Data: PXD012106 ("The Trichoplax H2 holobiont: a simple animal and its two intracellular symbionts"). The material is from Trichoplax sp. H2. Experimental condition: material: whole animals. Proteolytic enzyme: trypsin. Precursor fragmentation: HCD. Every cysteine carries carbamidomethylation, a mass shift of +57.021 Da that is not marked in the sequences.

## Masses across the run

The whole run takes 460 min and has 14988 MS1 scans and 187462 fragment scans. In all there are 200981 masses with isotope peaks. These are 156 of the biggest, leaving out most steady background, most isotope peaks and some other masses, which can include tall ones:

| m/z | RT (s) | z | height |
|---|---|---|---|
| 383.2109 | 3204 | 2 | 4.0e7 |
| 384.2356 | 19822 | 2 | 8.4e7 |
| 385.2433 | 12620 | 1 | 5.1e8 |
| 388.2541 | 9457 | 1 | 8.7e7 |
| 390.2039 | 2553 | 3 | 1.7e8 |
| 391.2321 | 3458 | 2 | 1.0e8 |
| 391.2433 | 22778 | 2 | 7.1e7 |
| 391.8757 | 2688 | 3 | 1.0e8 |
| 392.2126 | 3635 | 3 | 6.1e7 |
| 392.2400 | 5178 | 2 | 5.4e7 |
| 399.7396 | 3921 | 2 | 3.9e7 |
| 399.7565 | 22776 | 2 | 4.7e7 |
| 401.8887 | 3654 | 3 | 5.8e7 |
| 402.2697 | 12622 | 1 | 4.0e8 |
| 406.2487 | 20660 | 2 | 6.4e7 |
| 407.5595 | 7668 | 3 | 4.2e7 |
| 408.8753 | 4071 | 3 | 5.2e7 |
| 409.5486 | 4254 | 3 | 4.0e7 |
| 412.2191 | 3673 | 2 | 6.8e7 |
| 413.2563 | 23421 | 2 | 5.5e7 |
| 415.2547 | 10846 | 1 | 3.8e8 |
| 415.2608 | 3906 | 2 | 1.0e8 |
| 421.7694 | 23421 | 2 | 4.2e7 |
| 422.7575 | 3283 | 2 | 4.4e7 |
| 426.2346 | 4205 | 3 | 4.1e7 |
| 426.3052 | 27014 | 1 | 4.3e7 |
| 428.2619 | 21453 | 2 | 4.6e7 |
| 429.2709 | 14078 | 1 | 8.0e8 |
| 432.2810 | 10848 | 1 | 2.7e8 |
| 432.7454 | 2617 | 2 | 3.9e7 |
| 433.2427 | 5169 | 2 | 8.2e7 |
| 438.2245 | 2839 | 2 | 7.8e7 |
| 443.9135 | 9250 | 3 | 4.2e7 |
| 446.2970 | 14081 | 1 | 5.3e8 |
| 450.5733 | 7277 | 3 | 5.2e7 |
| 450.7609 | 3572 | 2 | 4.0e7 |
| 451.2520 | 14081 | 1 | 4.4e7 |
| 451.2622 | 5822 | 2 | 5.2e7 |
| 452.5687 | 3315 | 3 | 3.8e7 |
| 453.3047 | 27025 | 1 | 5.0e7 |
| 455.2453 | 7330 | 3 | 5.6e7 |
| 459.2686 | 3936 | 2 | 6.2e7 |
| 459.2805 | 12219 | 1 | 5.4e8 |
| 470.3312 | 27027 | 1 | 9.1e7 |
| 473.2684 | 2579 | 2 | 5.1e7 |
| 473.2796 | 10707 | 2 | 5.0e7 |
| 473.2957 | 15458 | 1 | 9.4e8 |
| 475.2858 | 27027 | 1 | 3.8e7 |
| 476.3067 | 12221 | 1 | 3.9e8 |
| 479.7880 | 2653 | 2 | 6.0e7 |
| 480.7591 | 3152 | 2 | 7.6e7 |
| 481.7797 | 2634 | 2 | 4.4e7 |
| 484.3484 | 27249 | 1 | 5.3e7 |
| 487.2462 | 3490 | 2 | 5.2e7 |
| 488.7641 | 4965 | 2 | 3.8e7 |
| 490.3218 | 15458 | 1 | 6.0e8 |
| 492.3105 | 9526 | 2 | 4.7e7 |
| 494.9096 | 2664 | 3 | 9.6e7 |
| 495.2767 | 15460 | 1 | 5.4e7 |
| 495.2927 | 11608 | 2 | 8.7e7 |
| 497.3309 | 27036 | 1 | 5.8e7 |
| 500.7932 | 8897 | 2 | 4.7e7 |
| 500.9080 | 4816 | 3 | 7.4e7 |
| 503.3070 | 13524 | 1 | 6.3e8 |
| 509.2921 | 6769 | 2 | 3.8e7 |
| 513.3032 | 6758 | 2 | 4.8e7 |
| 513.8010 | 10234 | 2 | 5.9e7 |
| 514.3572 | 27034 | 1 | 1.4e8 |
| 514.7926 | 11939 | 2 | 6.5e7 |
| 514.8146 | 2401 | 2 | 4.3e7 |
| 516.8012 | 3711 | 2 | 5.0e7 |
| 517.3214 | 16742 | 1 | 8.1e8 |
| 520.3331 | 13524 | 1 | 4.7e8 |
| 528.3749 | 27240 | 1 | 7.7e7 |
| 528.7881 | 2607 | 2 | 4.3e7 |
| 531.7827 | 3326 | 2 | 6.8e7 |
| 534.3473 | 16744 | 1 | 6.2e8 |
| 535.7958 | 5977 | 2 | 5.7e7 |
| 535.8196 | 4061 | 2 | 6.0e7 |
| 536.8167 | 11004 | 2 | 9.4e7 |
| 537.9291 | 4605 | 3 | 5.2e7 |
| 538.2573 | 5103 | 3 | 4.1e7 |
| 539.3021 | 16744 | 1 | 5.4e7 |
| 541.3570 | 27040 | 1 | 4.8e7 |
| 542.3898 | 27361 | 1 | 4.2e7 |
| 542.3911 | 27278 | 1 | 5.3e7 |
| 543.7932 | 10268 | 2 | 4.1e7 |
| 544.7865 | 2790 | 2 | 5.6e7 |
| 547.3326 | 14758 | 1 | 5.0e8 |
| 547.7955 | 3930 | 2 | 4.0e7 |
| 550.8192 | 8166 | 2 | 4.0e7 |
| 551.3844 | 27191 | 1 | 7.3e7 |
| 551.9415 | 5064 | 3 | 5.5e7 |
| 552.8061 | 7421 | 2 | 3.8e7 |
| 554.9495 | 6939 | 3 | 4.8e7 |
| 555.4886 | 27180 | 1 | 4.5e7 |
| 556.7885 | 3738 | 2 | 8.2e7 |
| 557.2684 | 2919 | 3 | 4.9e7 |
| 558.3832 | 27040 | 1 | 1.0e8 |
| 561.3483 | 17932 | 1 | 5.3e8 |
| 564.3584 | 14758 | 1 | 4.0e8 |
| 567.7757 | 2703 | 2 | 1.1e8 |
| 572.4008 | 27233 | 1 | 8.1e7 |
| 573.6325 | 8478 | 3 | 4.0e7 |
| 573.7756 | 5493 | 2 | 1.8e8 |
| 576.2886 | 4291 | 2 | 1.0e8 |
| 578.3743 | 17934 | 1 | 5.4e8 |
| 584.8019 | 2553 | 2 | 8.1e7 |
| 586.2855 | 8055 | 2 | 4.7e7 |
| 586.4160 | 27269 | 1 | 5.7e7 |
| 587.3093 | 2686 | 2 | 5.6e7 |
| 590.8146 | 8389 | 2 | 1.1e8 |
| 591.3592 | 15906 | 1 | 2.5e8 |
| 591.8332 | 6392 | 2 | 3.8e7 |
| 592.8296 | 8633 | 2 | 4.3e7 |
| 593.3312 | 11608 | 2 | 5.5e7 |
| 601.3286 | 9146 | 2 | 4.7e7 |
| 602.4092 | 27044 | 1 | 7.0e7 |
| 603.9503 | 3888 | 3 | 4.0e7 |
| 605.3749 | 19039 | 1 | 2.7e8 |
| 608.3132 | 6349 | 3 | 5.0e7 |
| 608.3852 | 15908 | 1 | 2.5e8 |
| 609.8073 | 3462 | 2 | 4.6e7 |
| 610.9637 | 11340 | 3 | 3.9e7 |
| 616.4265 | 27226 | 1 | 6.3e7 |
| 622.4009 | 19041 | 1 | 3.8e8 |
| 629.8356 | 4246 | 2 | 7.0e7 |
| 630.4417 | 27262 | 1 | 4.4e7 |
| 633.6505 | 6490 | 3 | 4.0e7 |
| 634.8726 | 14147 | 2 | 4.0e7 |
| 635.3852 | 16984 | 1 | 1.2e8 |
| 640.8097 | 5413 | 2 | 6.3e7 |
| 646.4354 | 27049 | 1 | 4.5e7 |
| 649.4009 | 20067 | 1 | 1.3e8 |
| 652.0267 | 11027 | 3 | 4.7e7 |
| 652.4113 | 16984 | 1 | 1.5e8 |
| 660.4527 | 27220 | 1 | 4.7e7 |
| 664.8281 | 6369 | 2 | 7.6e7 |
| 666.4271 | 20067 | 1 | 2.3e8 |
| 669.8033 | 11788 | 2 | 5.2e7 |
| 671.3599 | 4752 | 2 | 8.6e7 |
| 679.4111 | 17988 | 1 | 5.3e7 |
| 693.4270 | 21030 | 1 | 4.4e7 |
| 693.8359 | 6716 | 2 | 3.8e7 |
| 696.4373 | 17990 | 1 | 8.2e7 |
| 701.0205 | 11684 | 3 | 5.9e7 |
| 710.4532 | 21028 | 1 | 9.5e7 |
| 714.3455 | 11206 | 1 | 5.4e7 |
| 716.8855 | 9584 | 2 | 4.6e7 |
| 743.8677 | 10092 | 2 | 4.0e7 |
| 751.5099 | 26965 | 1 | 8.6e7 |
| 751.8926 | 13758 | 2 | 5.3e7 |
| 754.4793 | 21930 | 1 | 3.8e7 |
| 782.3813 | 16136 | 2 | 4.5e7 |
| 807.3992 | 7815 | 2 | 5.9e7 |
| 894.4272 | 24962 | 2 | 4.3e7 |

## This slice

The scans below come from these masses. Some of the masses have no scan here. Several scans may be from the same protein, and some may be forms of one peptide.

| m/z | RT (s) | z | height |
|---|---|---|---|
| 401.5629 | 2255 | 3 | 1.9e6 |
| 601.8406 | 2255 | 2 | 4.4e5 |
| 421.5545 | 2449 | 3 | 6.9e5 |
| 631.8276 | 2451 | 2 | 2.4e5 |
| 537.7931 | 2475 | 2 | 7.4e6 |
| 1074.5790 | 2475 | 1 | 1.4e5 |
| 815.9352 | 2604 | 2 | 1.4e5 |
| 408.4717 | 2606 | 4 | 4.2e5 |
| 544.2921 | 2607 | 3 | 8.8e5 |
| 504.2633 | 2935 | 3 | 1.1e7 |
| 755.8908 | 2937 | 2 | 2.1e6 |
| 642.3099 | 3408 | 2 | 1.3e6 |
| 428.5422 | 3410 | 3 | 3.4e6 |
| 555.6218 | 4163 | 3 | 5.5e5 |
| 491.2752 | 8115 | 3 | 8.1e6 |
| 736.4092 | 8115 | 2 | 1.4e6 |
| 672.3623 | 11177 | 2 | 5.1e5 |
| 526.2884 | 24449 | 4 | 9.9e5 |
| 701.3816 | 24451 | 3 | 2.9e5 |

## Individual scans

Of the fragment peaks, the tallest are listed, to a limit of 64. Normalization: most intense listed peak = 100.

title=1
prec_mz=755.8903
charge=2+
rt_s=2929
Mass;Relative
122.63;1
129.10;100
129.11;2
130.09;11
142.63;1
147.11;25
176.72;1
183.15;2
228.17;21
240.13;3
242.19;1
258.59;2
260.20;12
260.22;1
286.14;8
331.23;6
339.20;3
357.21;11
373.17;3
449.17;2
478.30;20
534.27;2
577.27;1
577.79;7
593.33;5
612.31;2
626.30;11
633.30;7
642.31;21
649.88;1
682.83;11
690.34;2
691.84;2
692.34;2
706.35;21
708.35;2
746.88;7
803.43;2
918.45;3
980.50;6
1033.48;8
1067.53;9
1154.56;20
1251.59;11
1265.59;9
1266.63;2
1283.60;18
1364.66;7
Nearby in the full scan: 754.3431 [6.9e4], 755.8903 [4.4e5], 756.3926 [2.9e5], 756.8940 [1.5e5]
Interpretation: VKESSGSKDDFAIK
P(correct): 99%
Annotated peaks: 147.11 (y1+), 260.20 (y2+), 331.23 (y3+), 478.30 (y4+), 593.33 (y5+), 708.35 (y6+), 980.50 (y9+), 1067.53 (y10+), 534.27 (y10++), 1154.56 (y11+), 577.79 (y11++), 1283.60 (y12+), 642.31 (y12++), 706.35 (y13++), 228.17 (b2+), 357.21 (b3+), 803.43 (b8+), 918.45 (b9+), 1033.48 (b10+), 1251.59 (b12+), 626.30 (b12++), 1364.66 (b13+), 682.83 (b13++), 129.10 (y1-H2O+), 130.09 (y1-NH3+), 242.19 (y2-H2O+), 690.34 (y6-H2O+), 1265.59 (y12-H2O+), 633.30 (y12-H2O++), 339.20 (b3-H2O+), 746.88 (prec-H2O++), 449.17 (internal-DDFA)

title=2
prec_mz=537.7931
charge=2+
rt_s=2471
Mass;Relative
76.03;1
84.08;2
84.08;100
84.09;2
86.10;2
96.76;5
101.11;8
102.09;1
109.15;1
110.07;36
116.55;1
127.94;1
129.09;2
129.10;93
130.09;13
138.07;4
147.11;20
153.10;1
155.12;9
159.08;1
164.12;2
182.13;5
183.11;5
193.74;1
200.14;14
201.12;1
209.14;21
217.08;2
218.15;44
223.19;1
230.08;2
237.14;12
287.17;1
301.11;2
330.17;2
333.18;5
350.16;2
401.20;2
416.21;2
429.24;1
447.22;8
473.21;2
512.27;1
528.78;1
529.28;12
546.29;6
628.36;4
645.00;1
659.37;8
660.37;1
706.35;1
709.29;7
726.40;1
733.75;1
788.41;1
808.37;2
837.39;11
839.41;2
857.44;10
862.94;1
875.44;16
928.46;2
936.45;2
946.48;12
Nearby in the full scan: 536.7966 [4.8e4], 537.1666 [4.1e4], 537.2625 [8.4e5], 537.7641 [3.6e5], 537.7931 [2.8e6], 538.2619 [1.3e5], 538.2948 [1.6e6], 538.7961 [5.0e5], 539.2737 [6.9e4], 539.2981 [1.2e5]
Interpretation: KASELVNDAK
P(correct): 99%
Annotated peaks: 147.11 (y1+), 218.15 (y2+), 333.18 (y3+), 447.22 (y4+), 546.29 (y5+), 659.37 (y6+), 788.41 (y7+), 875.44 (y8+), 946.48 (y9+), 200.14 (b2+), 287.17 (b3+), 416.21 (b4+), 628.36 (b6+), 857.44 (b8+), 928.46 (b9+), 129.10 (y1-H2O+), 130.09 (y1-NH3+), 201.12 (y2-NH3+), 182.13 (b2-H2O+), 183.11 (b2-NH3+), 512.27 (b5-NH3+), 839.41 (b8-H2O+), 101.11 (a1+), 529.28 (prec-NH3++), 301.11 (internal-NDA), 330.17 (internal-SEL), 401.20 (internal-ASEL), 84.08 (immonium K-NH3), 86.10 (immonium L/I)

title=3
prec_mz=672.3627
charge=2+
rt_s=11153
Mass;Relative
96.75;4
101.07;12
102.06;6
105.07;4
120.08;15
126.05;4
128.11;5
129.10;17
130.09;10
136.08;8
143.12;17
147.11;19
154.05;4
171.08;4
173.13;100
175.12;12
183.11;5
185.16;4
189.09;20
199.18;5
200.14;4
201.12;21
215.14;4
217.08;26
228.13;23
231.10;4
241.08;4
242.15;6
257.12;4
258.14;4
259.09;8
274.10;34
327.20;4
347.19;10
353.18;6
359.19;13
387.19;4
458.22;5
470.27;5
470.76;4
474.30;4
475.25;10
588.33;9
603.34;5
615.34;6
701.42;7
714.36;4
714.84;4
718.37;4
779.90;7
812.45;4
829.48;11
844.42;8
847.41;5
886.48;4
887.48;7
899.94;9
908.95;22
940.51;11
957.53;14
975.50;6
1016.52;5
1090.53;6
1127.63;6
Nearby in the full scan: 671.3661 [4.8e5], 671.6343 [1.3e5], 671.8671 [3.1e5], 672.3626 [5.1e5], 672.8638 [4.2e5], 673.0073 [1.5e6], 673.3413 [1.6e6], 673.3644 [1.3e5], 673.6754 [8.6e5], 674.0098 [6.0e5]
Interpretation: SEGIQQLLQAEK
P(correct): 99%
Annotated peaks: 147.11 (y1+), 347.19 (y3+), 475.25 (y4+), 588.33 (y5+), 701.42 (y6+), 829.48 (y7+), 957.53 (y8+), 1127.63 (y10+), 217.08 (b2+), 274.10 (b3+), 387.19 (b4+), 129.10 (y1-H2O+), 130.09 (y1-NH3+), 258.14 (y2-H2O+), 458.22 (y4-NH3+), 812.45 (y7-NH3+), 940.51 (y8-NH3+), 470.76 (y8-NH3++), 189.09 (a2+), 359.19 (a4+), 101.07 (immonium Q), 102.06 (immonium E)
Likely also present: SIEEIQNLDKEDESLVR/3 at m/z 673.01, with 175.12 (y1+), 201.12 (b2+), 474.30 (y4+), 603.34 (y5+), 847.41 (y7+), 975.50 (y8+), 1090.53 (y9+)

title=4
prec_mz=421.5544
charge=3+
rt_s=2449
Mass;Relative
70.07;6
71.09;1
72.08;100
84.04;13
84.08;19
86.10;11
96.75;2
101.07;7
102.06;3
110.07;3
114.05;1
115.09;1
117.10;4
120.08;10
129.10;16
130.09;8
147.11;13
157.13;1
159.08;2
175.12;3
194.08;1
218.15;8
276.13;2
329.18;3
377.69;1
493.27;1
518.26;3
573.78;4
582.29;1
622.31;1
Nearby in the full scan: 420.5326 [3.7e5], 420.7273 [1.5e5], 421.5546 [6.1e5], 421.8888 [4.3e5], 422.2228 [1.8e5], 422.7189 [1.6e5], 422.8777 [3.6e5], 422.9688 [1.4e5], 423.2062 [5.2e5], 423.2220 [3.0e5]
Interpretation: VQREQEFQAK
P(correct): 99%
Annotated peaks: 147.11 (y1+), 218.15 (y2+), 493.27 (y4+), 622.31 (y5+), 518.26 (y8++), 582.29 (y9++), 129.10 (y1-H2O+), 130.09 (y1-NH3+), 329.18 (y3-NH3+), 573.78 (y9-NH3++), 276.13 (internal-FQ), 72.08 (immonium V), 84.04 (immonium E-H2O), 84.08 (immonium K-NH3), 101.07 (immonium Q), 102.06 (immonium E), 120.08 (immonium F)

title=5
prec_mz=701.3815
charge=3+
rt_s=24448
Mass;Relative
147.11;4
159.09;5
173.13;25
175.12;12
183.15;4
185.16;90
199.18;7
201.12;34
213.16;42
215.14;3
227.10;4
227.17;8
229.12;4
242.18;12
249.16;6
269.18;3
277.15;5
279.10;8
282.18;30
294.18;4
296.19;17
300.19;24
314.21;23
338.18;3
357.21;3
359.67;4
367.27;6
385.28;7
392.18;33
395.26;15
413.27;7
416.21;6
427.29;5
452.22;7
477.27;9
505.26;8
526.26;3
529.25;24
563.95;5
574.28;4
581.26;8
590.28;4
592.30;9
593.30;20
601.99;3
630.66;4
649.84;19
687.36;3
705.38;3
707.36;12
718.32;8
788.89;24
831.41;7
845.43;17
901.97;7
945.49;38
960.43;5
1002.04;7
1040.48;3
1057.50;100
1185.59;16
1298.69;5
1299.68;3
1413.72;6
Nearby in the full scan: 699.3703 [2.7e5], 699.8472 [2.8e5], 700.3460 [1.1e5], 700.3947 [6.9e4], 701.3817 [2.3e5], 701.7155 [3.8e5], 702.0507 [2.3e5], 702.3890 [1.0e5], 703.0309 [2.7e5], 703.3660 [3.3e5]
Interpretation: VLSLLYDIKPELHENYR
P(correct): 99%
Annotated peaks: 175.12 (y1+), 338.18 (y2+), 452.22 (y3+), 581.26 (y4+), 718.32 (y5+), 359.67 (y5++), 831.41 (y6+), 416.21 (y6++), 1057.50 (y8+), 529.25 (y8++), 1185.59 (y9+), 593.30 (y9++), 649.84 (y10++), 707.36 (y11++), 788.89 (y12++), 845.43 (y13++), 901.97 (y14++), 945.49 (y15++), 630.66 (y15+++), 213.16 (b2+), 300.19 (b3+), 413.27 (b4+), 1040.48 (y8-NH3+), 282.18 (b3-H2O+), 395.26 (b4-H2O+), 185.16 (a2+), 385.28 (a4+), 173.13 (internal-LS-CO), 199.18 (internal-LL-CO), 201.12 (internal-LS), 227.10 (internal-PE), 227.17 (internal-LL), 229.12 (internal-DI), 242.18 (internal-IK), 249.16 (internal-LY-CO), 277.15 (internal-LY), 279.10 (internal-YD), 296.19 (internal-LSL-H2O), 314.21 (internal-LSL), 357.21 (internal-DIK), 392.18 (internal-LYD), 427.29 (internal-LSLL), 477.27 (internal-SLLY), 505.26 (internal-LLYD)

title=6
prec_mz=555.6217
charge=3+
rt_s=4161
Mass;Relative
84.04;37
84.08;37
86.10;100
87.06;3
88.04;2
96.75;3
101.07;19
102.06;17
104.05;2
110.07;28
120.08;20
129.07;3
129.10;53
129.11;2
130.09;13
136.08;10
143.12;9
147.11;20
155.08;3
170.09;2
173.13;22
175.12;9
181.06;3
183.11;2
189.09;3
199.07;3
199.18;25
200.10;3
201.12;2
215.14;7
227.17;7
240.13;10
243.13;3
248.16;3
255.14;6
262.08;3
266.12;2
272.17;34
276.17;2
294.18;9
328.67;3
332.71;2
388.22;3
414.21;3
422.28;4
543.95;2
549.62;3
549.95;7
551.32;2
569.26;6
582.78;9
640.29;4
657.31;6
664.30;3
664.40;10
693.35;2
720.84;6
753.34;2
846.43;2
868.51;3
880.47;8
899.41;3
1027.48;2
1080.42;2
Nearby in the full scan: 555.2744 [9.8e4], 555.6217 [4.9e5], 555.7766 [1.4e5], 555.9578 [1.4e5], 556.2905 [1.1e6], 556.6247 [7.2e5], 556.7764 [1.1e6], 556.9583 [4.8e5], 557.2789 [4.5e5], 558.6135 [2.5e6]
Interpretation: QAKEEAQSEIEKFK
P(correct): 99%
Annotated peaks: 147.11 (y1+), 294.18 (y2+), 422.28 (y3+), 551.32 (y4+), 664.40 (y5+), 332.71 (y5++), 880.47 (y7+), 200.10 (b2+), 657.31 (b6+), 129.10 (y1-H2O+), 130.09 (y1-NH3+), 276.17 (y2-H2O+), 388.22 (y6-H2O++), 569.26 (b5-NH3+), 640.29 (b6-NH3+), 101.07 (a1+), 549.62 (prec-H2O+++), 549.95 (prec-NH3+++), 84.04 (immonium E-H2O), 84.08 (immonium K-NH3), 86.10 (immonium L/I), 102.06 (immonium E), 120.08 (immonium F)

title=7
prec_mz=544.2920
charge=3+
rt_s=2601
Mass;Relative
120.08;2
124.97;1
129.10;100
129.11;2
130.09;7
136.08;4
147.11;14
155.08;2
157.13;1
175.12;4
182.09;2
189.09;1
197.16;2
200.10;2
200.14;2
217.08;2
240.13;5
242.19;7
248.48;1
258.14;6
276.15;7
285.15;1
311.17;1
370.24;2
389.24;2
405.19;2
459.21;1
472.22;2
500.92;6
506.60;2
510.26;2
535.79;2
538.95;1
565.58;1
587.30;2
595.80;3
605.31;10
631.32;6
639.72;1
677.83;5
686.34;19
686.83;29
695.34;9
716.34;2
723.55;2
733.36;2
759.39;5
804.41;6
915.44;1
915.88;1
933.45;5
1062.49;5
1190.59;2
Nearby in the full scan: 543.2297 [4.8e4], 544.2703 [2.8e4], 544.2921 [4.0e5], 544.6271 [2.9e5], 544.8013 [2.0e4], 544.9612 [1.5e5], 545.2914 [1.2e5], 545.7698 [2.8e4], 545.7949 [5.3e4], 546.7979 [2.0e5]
Interpretation: LKQAKEEAQSEIEK
P(correct): 99%
Annotated peaks: 147.11 (y1+), 276.15 (y2+), 389.24 (y3+), 605.31 (y5+), 804.41 (y7+), 933.45 (y8+), 1062.49 (y9+), 1190.59 (y10+), 595.80 (y10++), 631.32 (y11++), 695.34 (y12++), 759.39 (y13++), 506.60 (y13+++), 242.19 (b2+), 370.24 (b3+), 129.10 (y1-H2O+), 130.09 (y1-NH3+), 258.14 (y2-H2O+), 716.34 (y6-NH3+), 915.44 (y8-H2O+), 686.34 (y12-H2O++), 686.83 (y12-NH3++), 189.09 (internal-SE-CO), 200.10 (internal-QA), 200.14 (internal-AK), 217.08 (internal-SE), 459.21 (internal-SEIE)

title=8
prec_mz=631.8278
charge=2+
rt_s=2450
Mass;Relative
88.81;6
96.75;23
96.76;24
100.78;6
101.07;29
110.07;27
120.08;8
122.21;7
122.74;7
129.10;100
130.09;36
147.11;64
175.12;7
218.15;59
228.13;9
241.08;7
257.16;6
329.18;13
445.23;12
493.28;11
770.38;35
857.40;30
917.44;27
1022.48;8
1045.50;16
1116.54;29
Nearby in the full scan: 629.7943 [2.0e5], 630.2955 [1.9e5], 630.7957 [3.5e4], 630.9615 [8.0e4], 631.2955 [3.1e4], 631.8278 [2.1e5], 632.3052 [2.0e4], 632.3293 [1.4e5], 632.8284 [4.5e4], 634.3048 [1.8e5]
The same neutral mass as scan 4, at another charge and at about the same time. The peaks in common include scan 4's y1+, y2+ and y4+.
Interpretation: VQREQEFQAK
P(correct): 99%
Annotated peaks: 147.11 (y1+), 218.15 (y2+), 493.28 (y4+), 228.13 (b2+), 770.38 (b6+), 917.44 (b7+), 1045.50 (b8+), 1116.54 (b9+), 129.10 (y1-H2O+), 130.09 (y1-NH3+), 329.18 (y3-NH3+), 101.07 (immonium Q), 120.08 (immonium F)

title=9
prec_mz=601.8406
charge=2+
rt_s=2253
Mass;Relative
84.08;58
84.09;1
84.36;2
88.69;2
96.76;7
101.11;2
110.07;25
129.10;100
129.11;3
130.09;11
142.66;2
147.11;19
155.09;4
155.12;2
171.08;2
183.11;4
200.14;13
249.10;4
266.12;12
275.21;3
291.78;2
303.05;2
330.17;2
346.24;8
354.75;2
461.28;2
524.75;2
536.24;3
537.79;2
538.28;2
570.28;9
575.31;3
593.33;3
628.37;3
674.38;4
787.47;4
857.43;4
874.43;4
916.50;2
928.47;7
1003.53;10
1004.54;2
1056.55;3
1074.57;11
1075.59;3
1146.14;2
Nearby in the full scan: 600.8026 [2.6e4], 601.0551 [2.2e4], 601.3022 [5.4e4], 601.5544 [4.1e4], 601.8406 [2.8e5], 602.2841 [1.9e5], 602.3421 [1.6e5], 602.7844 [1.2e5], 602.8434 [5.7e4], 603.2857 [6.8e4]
Compared with scan 2, this peptide measures about 128.10 Da heavier. The peaks in common include scan 2's b2+, b6+, b8+, b9+ and y1+. Shifted by that mass: scan 2's y2+ to 346.24 (y3+ here), y3+ to 461.28 (y4+ here), y4+ to 575.31 (y5+ here), y5+ to 674.38 (y6+ here), y6+ to 787.47 (y7+ here).
Interpretation: KASELVNDAKK
P(correct): 99%
Annotated peaks: 147.11 (y1+), 275.21 (y2+), 346.24 (y3+), 461.28 (y4+), 575.31 (y5+), 674.38 (y6+), 787.47 (y7+), 916.50 (y8+), 1003.53 (y9+), 1074.57 (y10+), 537.79 (y10++), 200.14 (b2+), 628.37 (b6+), 857.43 (b8+), 928.47 (b9+), 1056.55 (b10+), 129.10 (y1-H2O+), 130.09 (y1-NH3+), 183.11 (b2-NH3+), 101.11 (a1+), 593.33 (prec-NH3++), 330.17 (internal-SEL), 84.08 (immonium K-NH3)

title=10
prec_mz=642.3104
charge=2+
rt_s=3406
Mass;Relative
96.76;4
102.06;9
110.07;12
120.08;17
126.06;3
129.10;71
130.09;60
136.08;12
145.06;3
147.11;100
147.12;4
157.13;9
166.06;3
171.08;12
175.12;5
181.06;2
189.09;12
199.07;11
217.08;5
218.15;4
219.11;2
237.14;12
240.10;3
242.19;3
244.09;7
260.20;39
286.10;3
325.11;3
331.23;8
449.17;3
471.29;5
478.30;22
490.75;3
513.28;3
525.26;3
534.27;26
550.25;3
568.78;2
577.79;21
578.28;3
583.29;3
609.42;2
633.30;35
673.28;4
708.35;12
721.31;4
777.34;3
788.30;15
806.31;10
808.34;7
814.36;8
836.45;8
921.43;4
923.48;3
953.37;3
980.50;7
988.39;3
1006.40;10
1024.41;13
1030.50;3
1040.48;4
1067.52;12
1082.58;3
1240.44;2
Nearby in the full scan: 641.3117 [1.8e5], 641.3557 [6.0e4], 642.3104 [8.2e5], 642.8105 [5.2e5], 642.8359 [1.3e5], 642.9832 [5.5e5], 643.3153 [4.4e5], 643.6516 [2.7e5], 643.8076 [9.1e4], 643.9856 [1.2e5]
Compared with scan 1, the neutral mass is about 227.16 Da lighter. Recurring here: that scan's y2+, y3+, y4+, y6+, y9+, y10+, y10++ and y11++. Shifted by that mass: that scan's b10+ to 806.31 (b8+ here), b12+ to 1024.41 (b10+ here).
Interpretation: ESSGSKDDFAIK
P(correct): 99%
Annotated peaks: 147.11 (y1+), 260.20 (y2+), 331.23 (y3+), 478.30 (y4+), 708.35 (y6+), 836.45 (y7+), 923.48 (y8+), 980.50 (y9+), 490.75 (y9++), 1067.52 (y10+), 534.27 (y10++), 577.79 (y11++), 217.08 (b2+), 806.31 (b8+), 953.37 (b9+), 1024.41 (b10+), 129.10 (y1-H2O+), 130.09 (y1-NH3+), 242.19 (y2-H2O+), 525.26 (y10-H2O++), 568.78 (y11-H2O++), 199.07 (b2-H2O+), 286.10 (b3-H2O+), 673.28 (b7-H2O+), 788.30 (b8-H2O+), 1006.40 (b10-H2O+), 102.06 (a1+), 189.09 (a2+), 633.30 (prec-H2O++), 145.06 (internal-SG), 219.11 (internal-FA), 449.17 (internal-DDFA), 120.08 (immonium F)

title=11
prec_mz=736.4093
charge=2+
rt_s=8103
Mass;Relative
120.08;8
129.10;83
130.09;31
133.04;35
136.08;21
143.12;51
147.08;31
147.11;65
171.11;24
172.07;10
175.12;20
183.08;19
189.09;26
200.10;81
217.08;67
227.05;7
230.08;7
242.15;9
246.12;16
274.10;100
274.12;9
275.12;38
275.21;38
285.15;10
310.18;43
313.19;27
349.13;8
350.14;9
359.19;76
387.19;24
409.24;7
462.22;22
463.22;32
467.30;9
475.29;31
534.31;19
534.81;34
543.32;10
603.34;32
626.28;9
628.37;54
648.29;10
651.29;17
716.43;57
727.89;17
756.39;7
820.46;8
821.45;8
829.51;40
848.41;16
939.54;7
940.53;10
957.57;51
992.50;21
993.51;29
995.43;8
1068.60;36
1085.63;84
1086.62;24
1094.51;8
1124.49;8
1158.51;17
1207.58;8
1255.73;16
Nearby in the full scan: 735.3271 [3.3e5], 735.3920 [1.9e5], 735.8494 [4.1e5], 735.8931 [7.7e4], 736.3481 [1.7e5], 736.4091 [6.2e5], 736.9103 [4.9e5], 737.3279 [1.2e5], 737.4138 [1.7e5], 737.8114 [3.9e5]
Compared with scan 3, the neutral mass is about 128.09 Da heavier. Recurring here: scan 3's b2+, b4+ and y1+. Moved by the same mass: scan 3's y3+ to 475.29 (y4+ here), y4+ to 603.34 (y5+ here), y5+ to 716.43 (y6+ here), y6+ to 829.51 (y7+ here), y7+ to 957.57 (y8+ here).
Interpretation: SEGIQQLLQAEKK
P(correct): 99%
Annotated peaks: 147.11 (y1+), 275.21 (y2+), 475.29 (y4+), 603.34 (y5+), 716.43 (y6+), 829.51 (y7+), 957.57 (y8+), 1085.63 (y9+), 543.32 (y9++), 1255.73 (y11+), 628.37 (y11++), 217.08 (b2+), 387.19 (b4+), 756.39 (b7+), 129.10 (y1-H2O+), 130.09 (y1-NH3+), 1068.60 (y9-NH3+), 534.31 (y9-H2O++), 534.81 (y9-NH3++), 626.28 (b6-NH3+), 189.09 (a2+), 359.19 (a4+), 727.89 (prec-NH3++), 143.12 (internal-GI-CO), 171.11 (internal-GI), 200.10 (internal-QA), 242.15 (internal-IQ), 313.19 (internal-LQA)

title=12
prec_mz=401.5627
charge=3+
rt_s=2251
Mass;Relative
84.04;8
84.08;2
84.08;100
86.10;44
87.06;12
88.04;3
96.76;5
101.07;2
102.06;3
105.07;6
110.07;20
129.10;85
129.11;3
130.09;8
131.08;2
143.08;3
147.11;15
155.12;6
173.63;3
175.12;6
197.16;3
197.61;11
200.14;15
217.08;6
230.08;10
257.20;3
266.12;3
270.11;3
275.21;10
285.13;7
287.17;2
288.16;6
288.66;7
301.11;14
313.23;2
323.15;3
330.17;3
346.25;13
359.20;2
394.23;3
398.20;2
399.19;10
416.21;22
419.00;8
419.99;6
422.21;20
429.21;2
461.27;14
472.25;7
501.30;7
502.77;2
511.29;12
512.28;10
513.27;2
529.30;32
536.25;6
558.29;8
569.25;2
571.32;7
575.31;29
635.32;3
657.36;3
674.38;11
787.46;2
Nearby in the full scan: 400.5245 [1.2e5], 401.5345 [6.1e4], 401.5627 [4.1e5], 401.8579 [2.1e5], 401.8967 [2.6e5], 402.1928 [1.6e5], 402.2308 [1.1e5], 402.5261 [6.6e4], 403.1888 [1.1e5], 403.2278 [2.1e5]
Same neutral mass as scan 9, at another charge and at about the same time. Shared peaks include that scan's b2+, y1+, y2+, y3+, y4+, y5+, y6+ and y7+.
Interpretation: KASELVNDAKK
P(correct): 99%
Annotated peaks: 147.11 (y1+), 275.21 (y2+), 346.25 (y3+), 173.63 (y3++), 461.27 (y4+), 575.31 (y5+), 288.16 (y5++), 674.38 (y6+), 787.46 (y7+), 200.14 (b2+), 287.17 (b3+), 416.21 (b4+), 529.30 (b5+), 129.10 (y1-H2O+), 130.09 (y1-NH3+), 257.20 (y2-H2O+), 558.29 (y5-NH3+), 657.36 (y6-NH3+), 398.20 (b4-H2O+), 399.19 (b4-NH3+), 511.29 (b5-H2O+), 512.28 (b5-NH3+), 501.30 (a5+), 301.11 (internal-NDA), 330.17 (internal-SEL), 84.04 (immonium E-H2O), 84.08 (immonium K-NH3), 86.10 (immonium L/I), 87.06 (immonium N), 88.04 (immonium D), 102.06 (immonium E)

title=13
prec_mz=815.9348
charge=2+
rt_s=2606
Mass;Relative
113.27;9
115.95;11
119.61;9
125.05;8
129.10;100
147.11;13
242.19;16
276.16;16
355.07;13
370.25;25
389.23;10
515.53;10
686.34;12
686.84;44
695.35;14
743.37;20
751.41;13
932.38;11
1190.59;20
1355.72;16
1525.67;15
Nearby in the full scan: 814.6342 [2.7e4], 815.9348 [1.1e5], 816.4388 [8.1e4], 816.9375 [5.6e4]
Same neutral mass as scan 7, at another charge and at about the same time. Shared peaks include that scan's b2+, b3+, y1+, y2+, y3+, y10+ and y12++.
Interpretation: LKQAKEEAQSEIEK
P(correct): 90%
Annotated peaks: 147.11 (y1+), 276.16 (y2+), 389.23 (y3+), 1190.59 (y10+), 695.35 (y12++), 242.19 (b2+), 370.25 (b3+), 1355.72 (b12+), 129.10 (y1-H2O+), 686.34 (y12-H2O++), 686.84 (y12-NH3++)

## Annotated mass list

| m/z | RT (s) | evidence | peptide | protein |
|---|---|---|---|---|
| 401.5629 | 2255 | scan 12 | KASELVNDAKK | V-type proton ATPase subunit G (B3RND3) |
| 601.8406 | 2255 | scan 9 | KASELVNDAKK | V-type proton ATPase subunit G (B3RND3) |
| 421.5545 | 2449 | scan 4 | VQREQEFQAK | V-type proton ATPase subunit G (B3RND3) |
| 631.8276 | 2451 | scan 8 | VQREQEFQAK | V-type proton ATPase subunit G (B3RND3) |
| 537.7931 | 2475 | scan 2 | KASELVNDAK | V-type proton ATPase subunit G (B3RND3) |
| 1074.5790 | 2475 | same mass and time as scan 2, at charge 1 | KASELVNDAK | V-type proton ATPase subunit G (B3RND3) |
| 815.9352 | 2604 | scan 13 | LKQAKEEAQSEIEK | V-type proton ATPase subunit G (B3RND3) |
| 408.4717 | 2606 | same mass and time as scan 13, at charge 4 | LKQAKEEAQSEIEK | V-type proton ATPase subunit G (B3RND3) |
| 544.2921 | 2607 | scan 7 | LKQAKEEAQSEIEK | V-type proton ATPase subunit G (B3RND3) |
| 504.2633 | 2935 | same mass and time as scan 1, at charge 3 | VKESSGSKDDFAIK | V-type proton ATPase subunit G (B3RND3) |
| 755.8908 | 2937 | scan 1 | VKESSGSKDDFAIK | V-type proton ATPase subunit G (B3RND3) |
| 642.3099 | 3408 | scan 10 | ESSGSKDDFAIK | V-type proton ATPase subunit G (B3RND3) |
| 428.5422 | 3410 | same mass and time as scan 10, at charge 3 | ESSGSKDDFAIK | V-type proton ATPase subunit G (B3RND3) |
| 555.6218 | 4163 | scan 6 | QAKEEAQSEIEKFK | V-type proton ATPase subunit G (B3RND3) |
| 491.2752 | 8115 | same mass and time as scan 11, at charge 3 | SEGIQQLLQAEKK | V-type proton ATPase subunit G (B3RND3) |
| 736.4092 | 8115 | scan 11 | SEGIQQLLQAEKK | V-type proton ATPase subunit G (B3RND3) |
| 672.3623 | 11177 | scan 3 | SEGIQQLLQAEK | V-type proton ATPase subunit G (B3RND3) |
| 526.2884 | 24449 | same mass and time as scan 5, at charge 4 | VLSLLYDIKPELHENYR | V-type proton ATPase subunit G (B3RND3) |
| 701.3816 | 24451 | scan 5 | VLSLLYDIKPELHENYR | V-type proton ATPase subunit G (B3RND3) |

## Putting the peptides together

- Scans 1, 2, 3, 4, 5, 6, 7, 8, 9, 10, 11, 12 and 13: 10 peptides of V-type proton ATPase subunit G (TRIADDRAFT_63629, B3RND3, Trichoplax adhaerens). These scans cover residues 5-27, 33-72 and 99-115 of its 117 residues.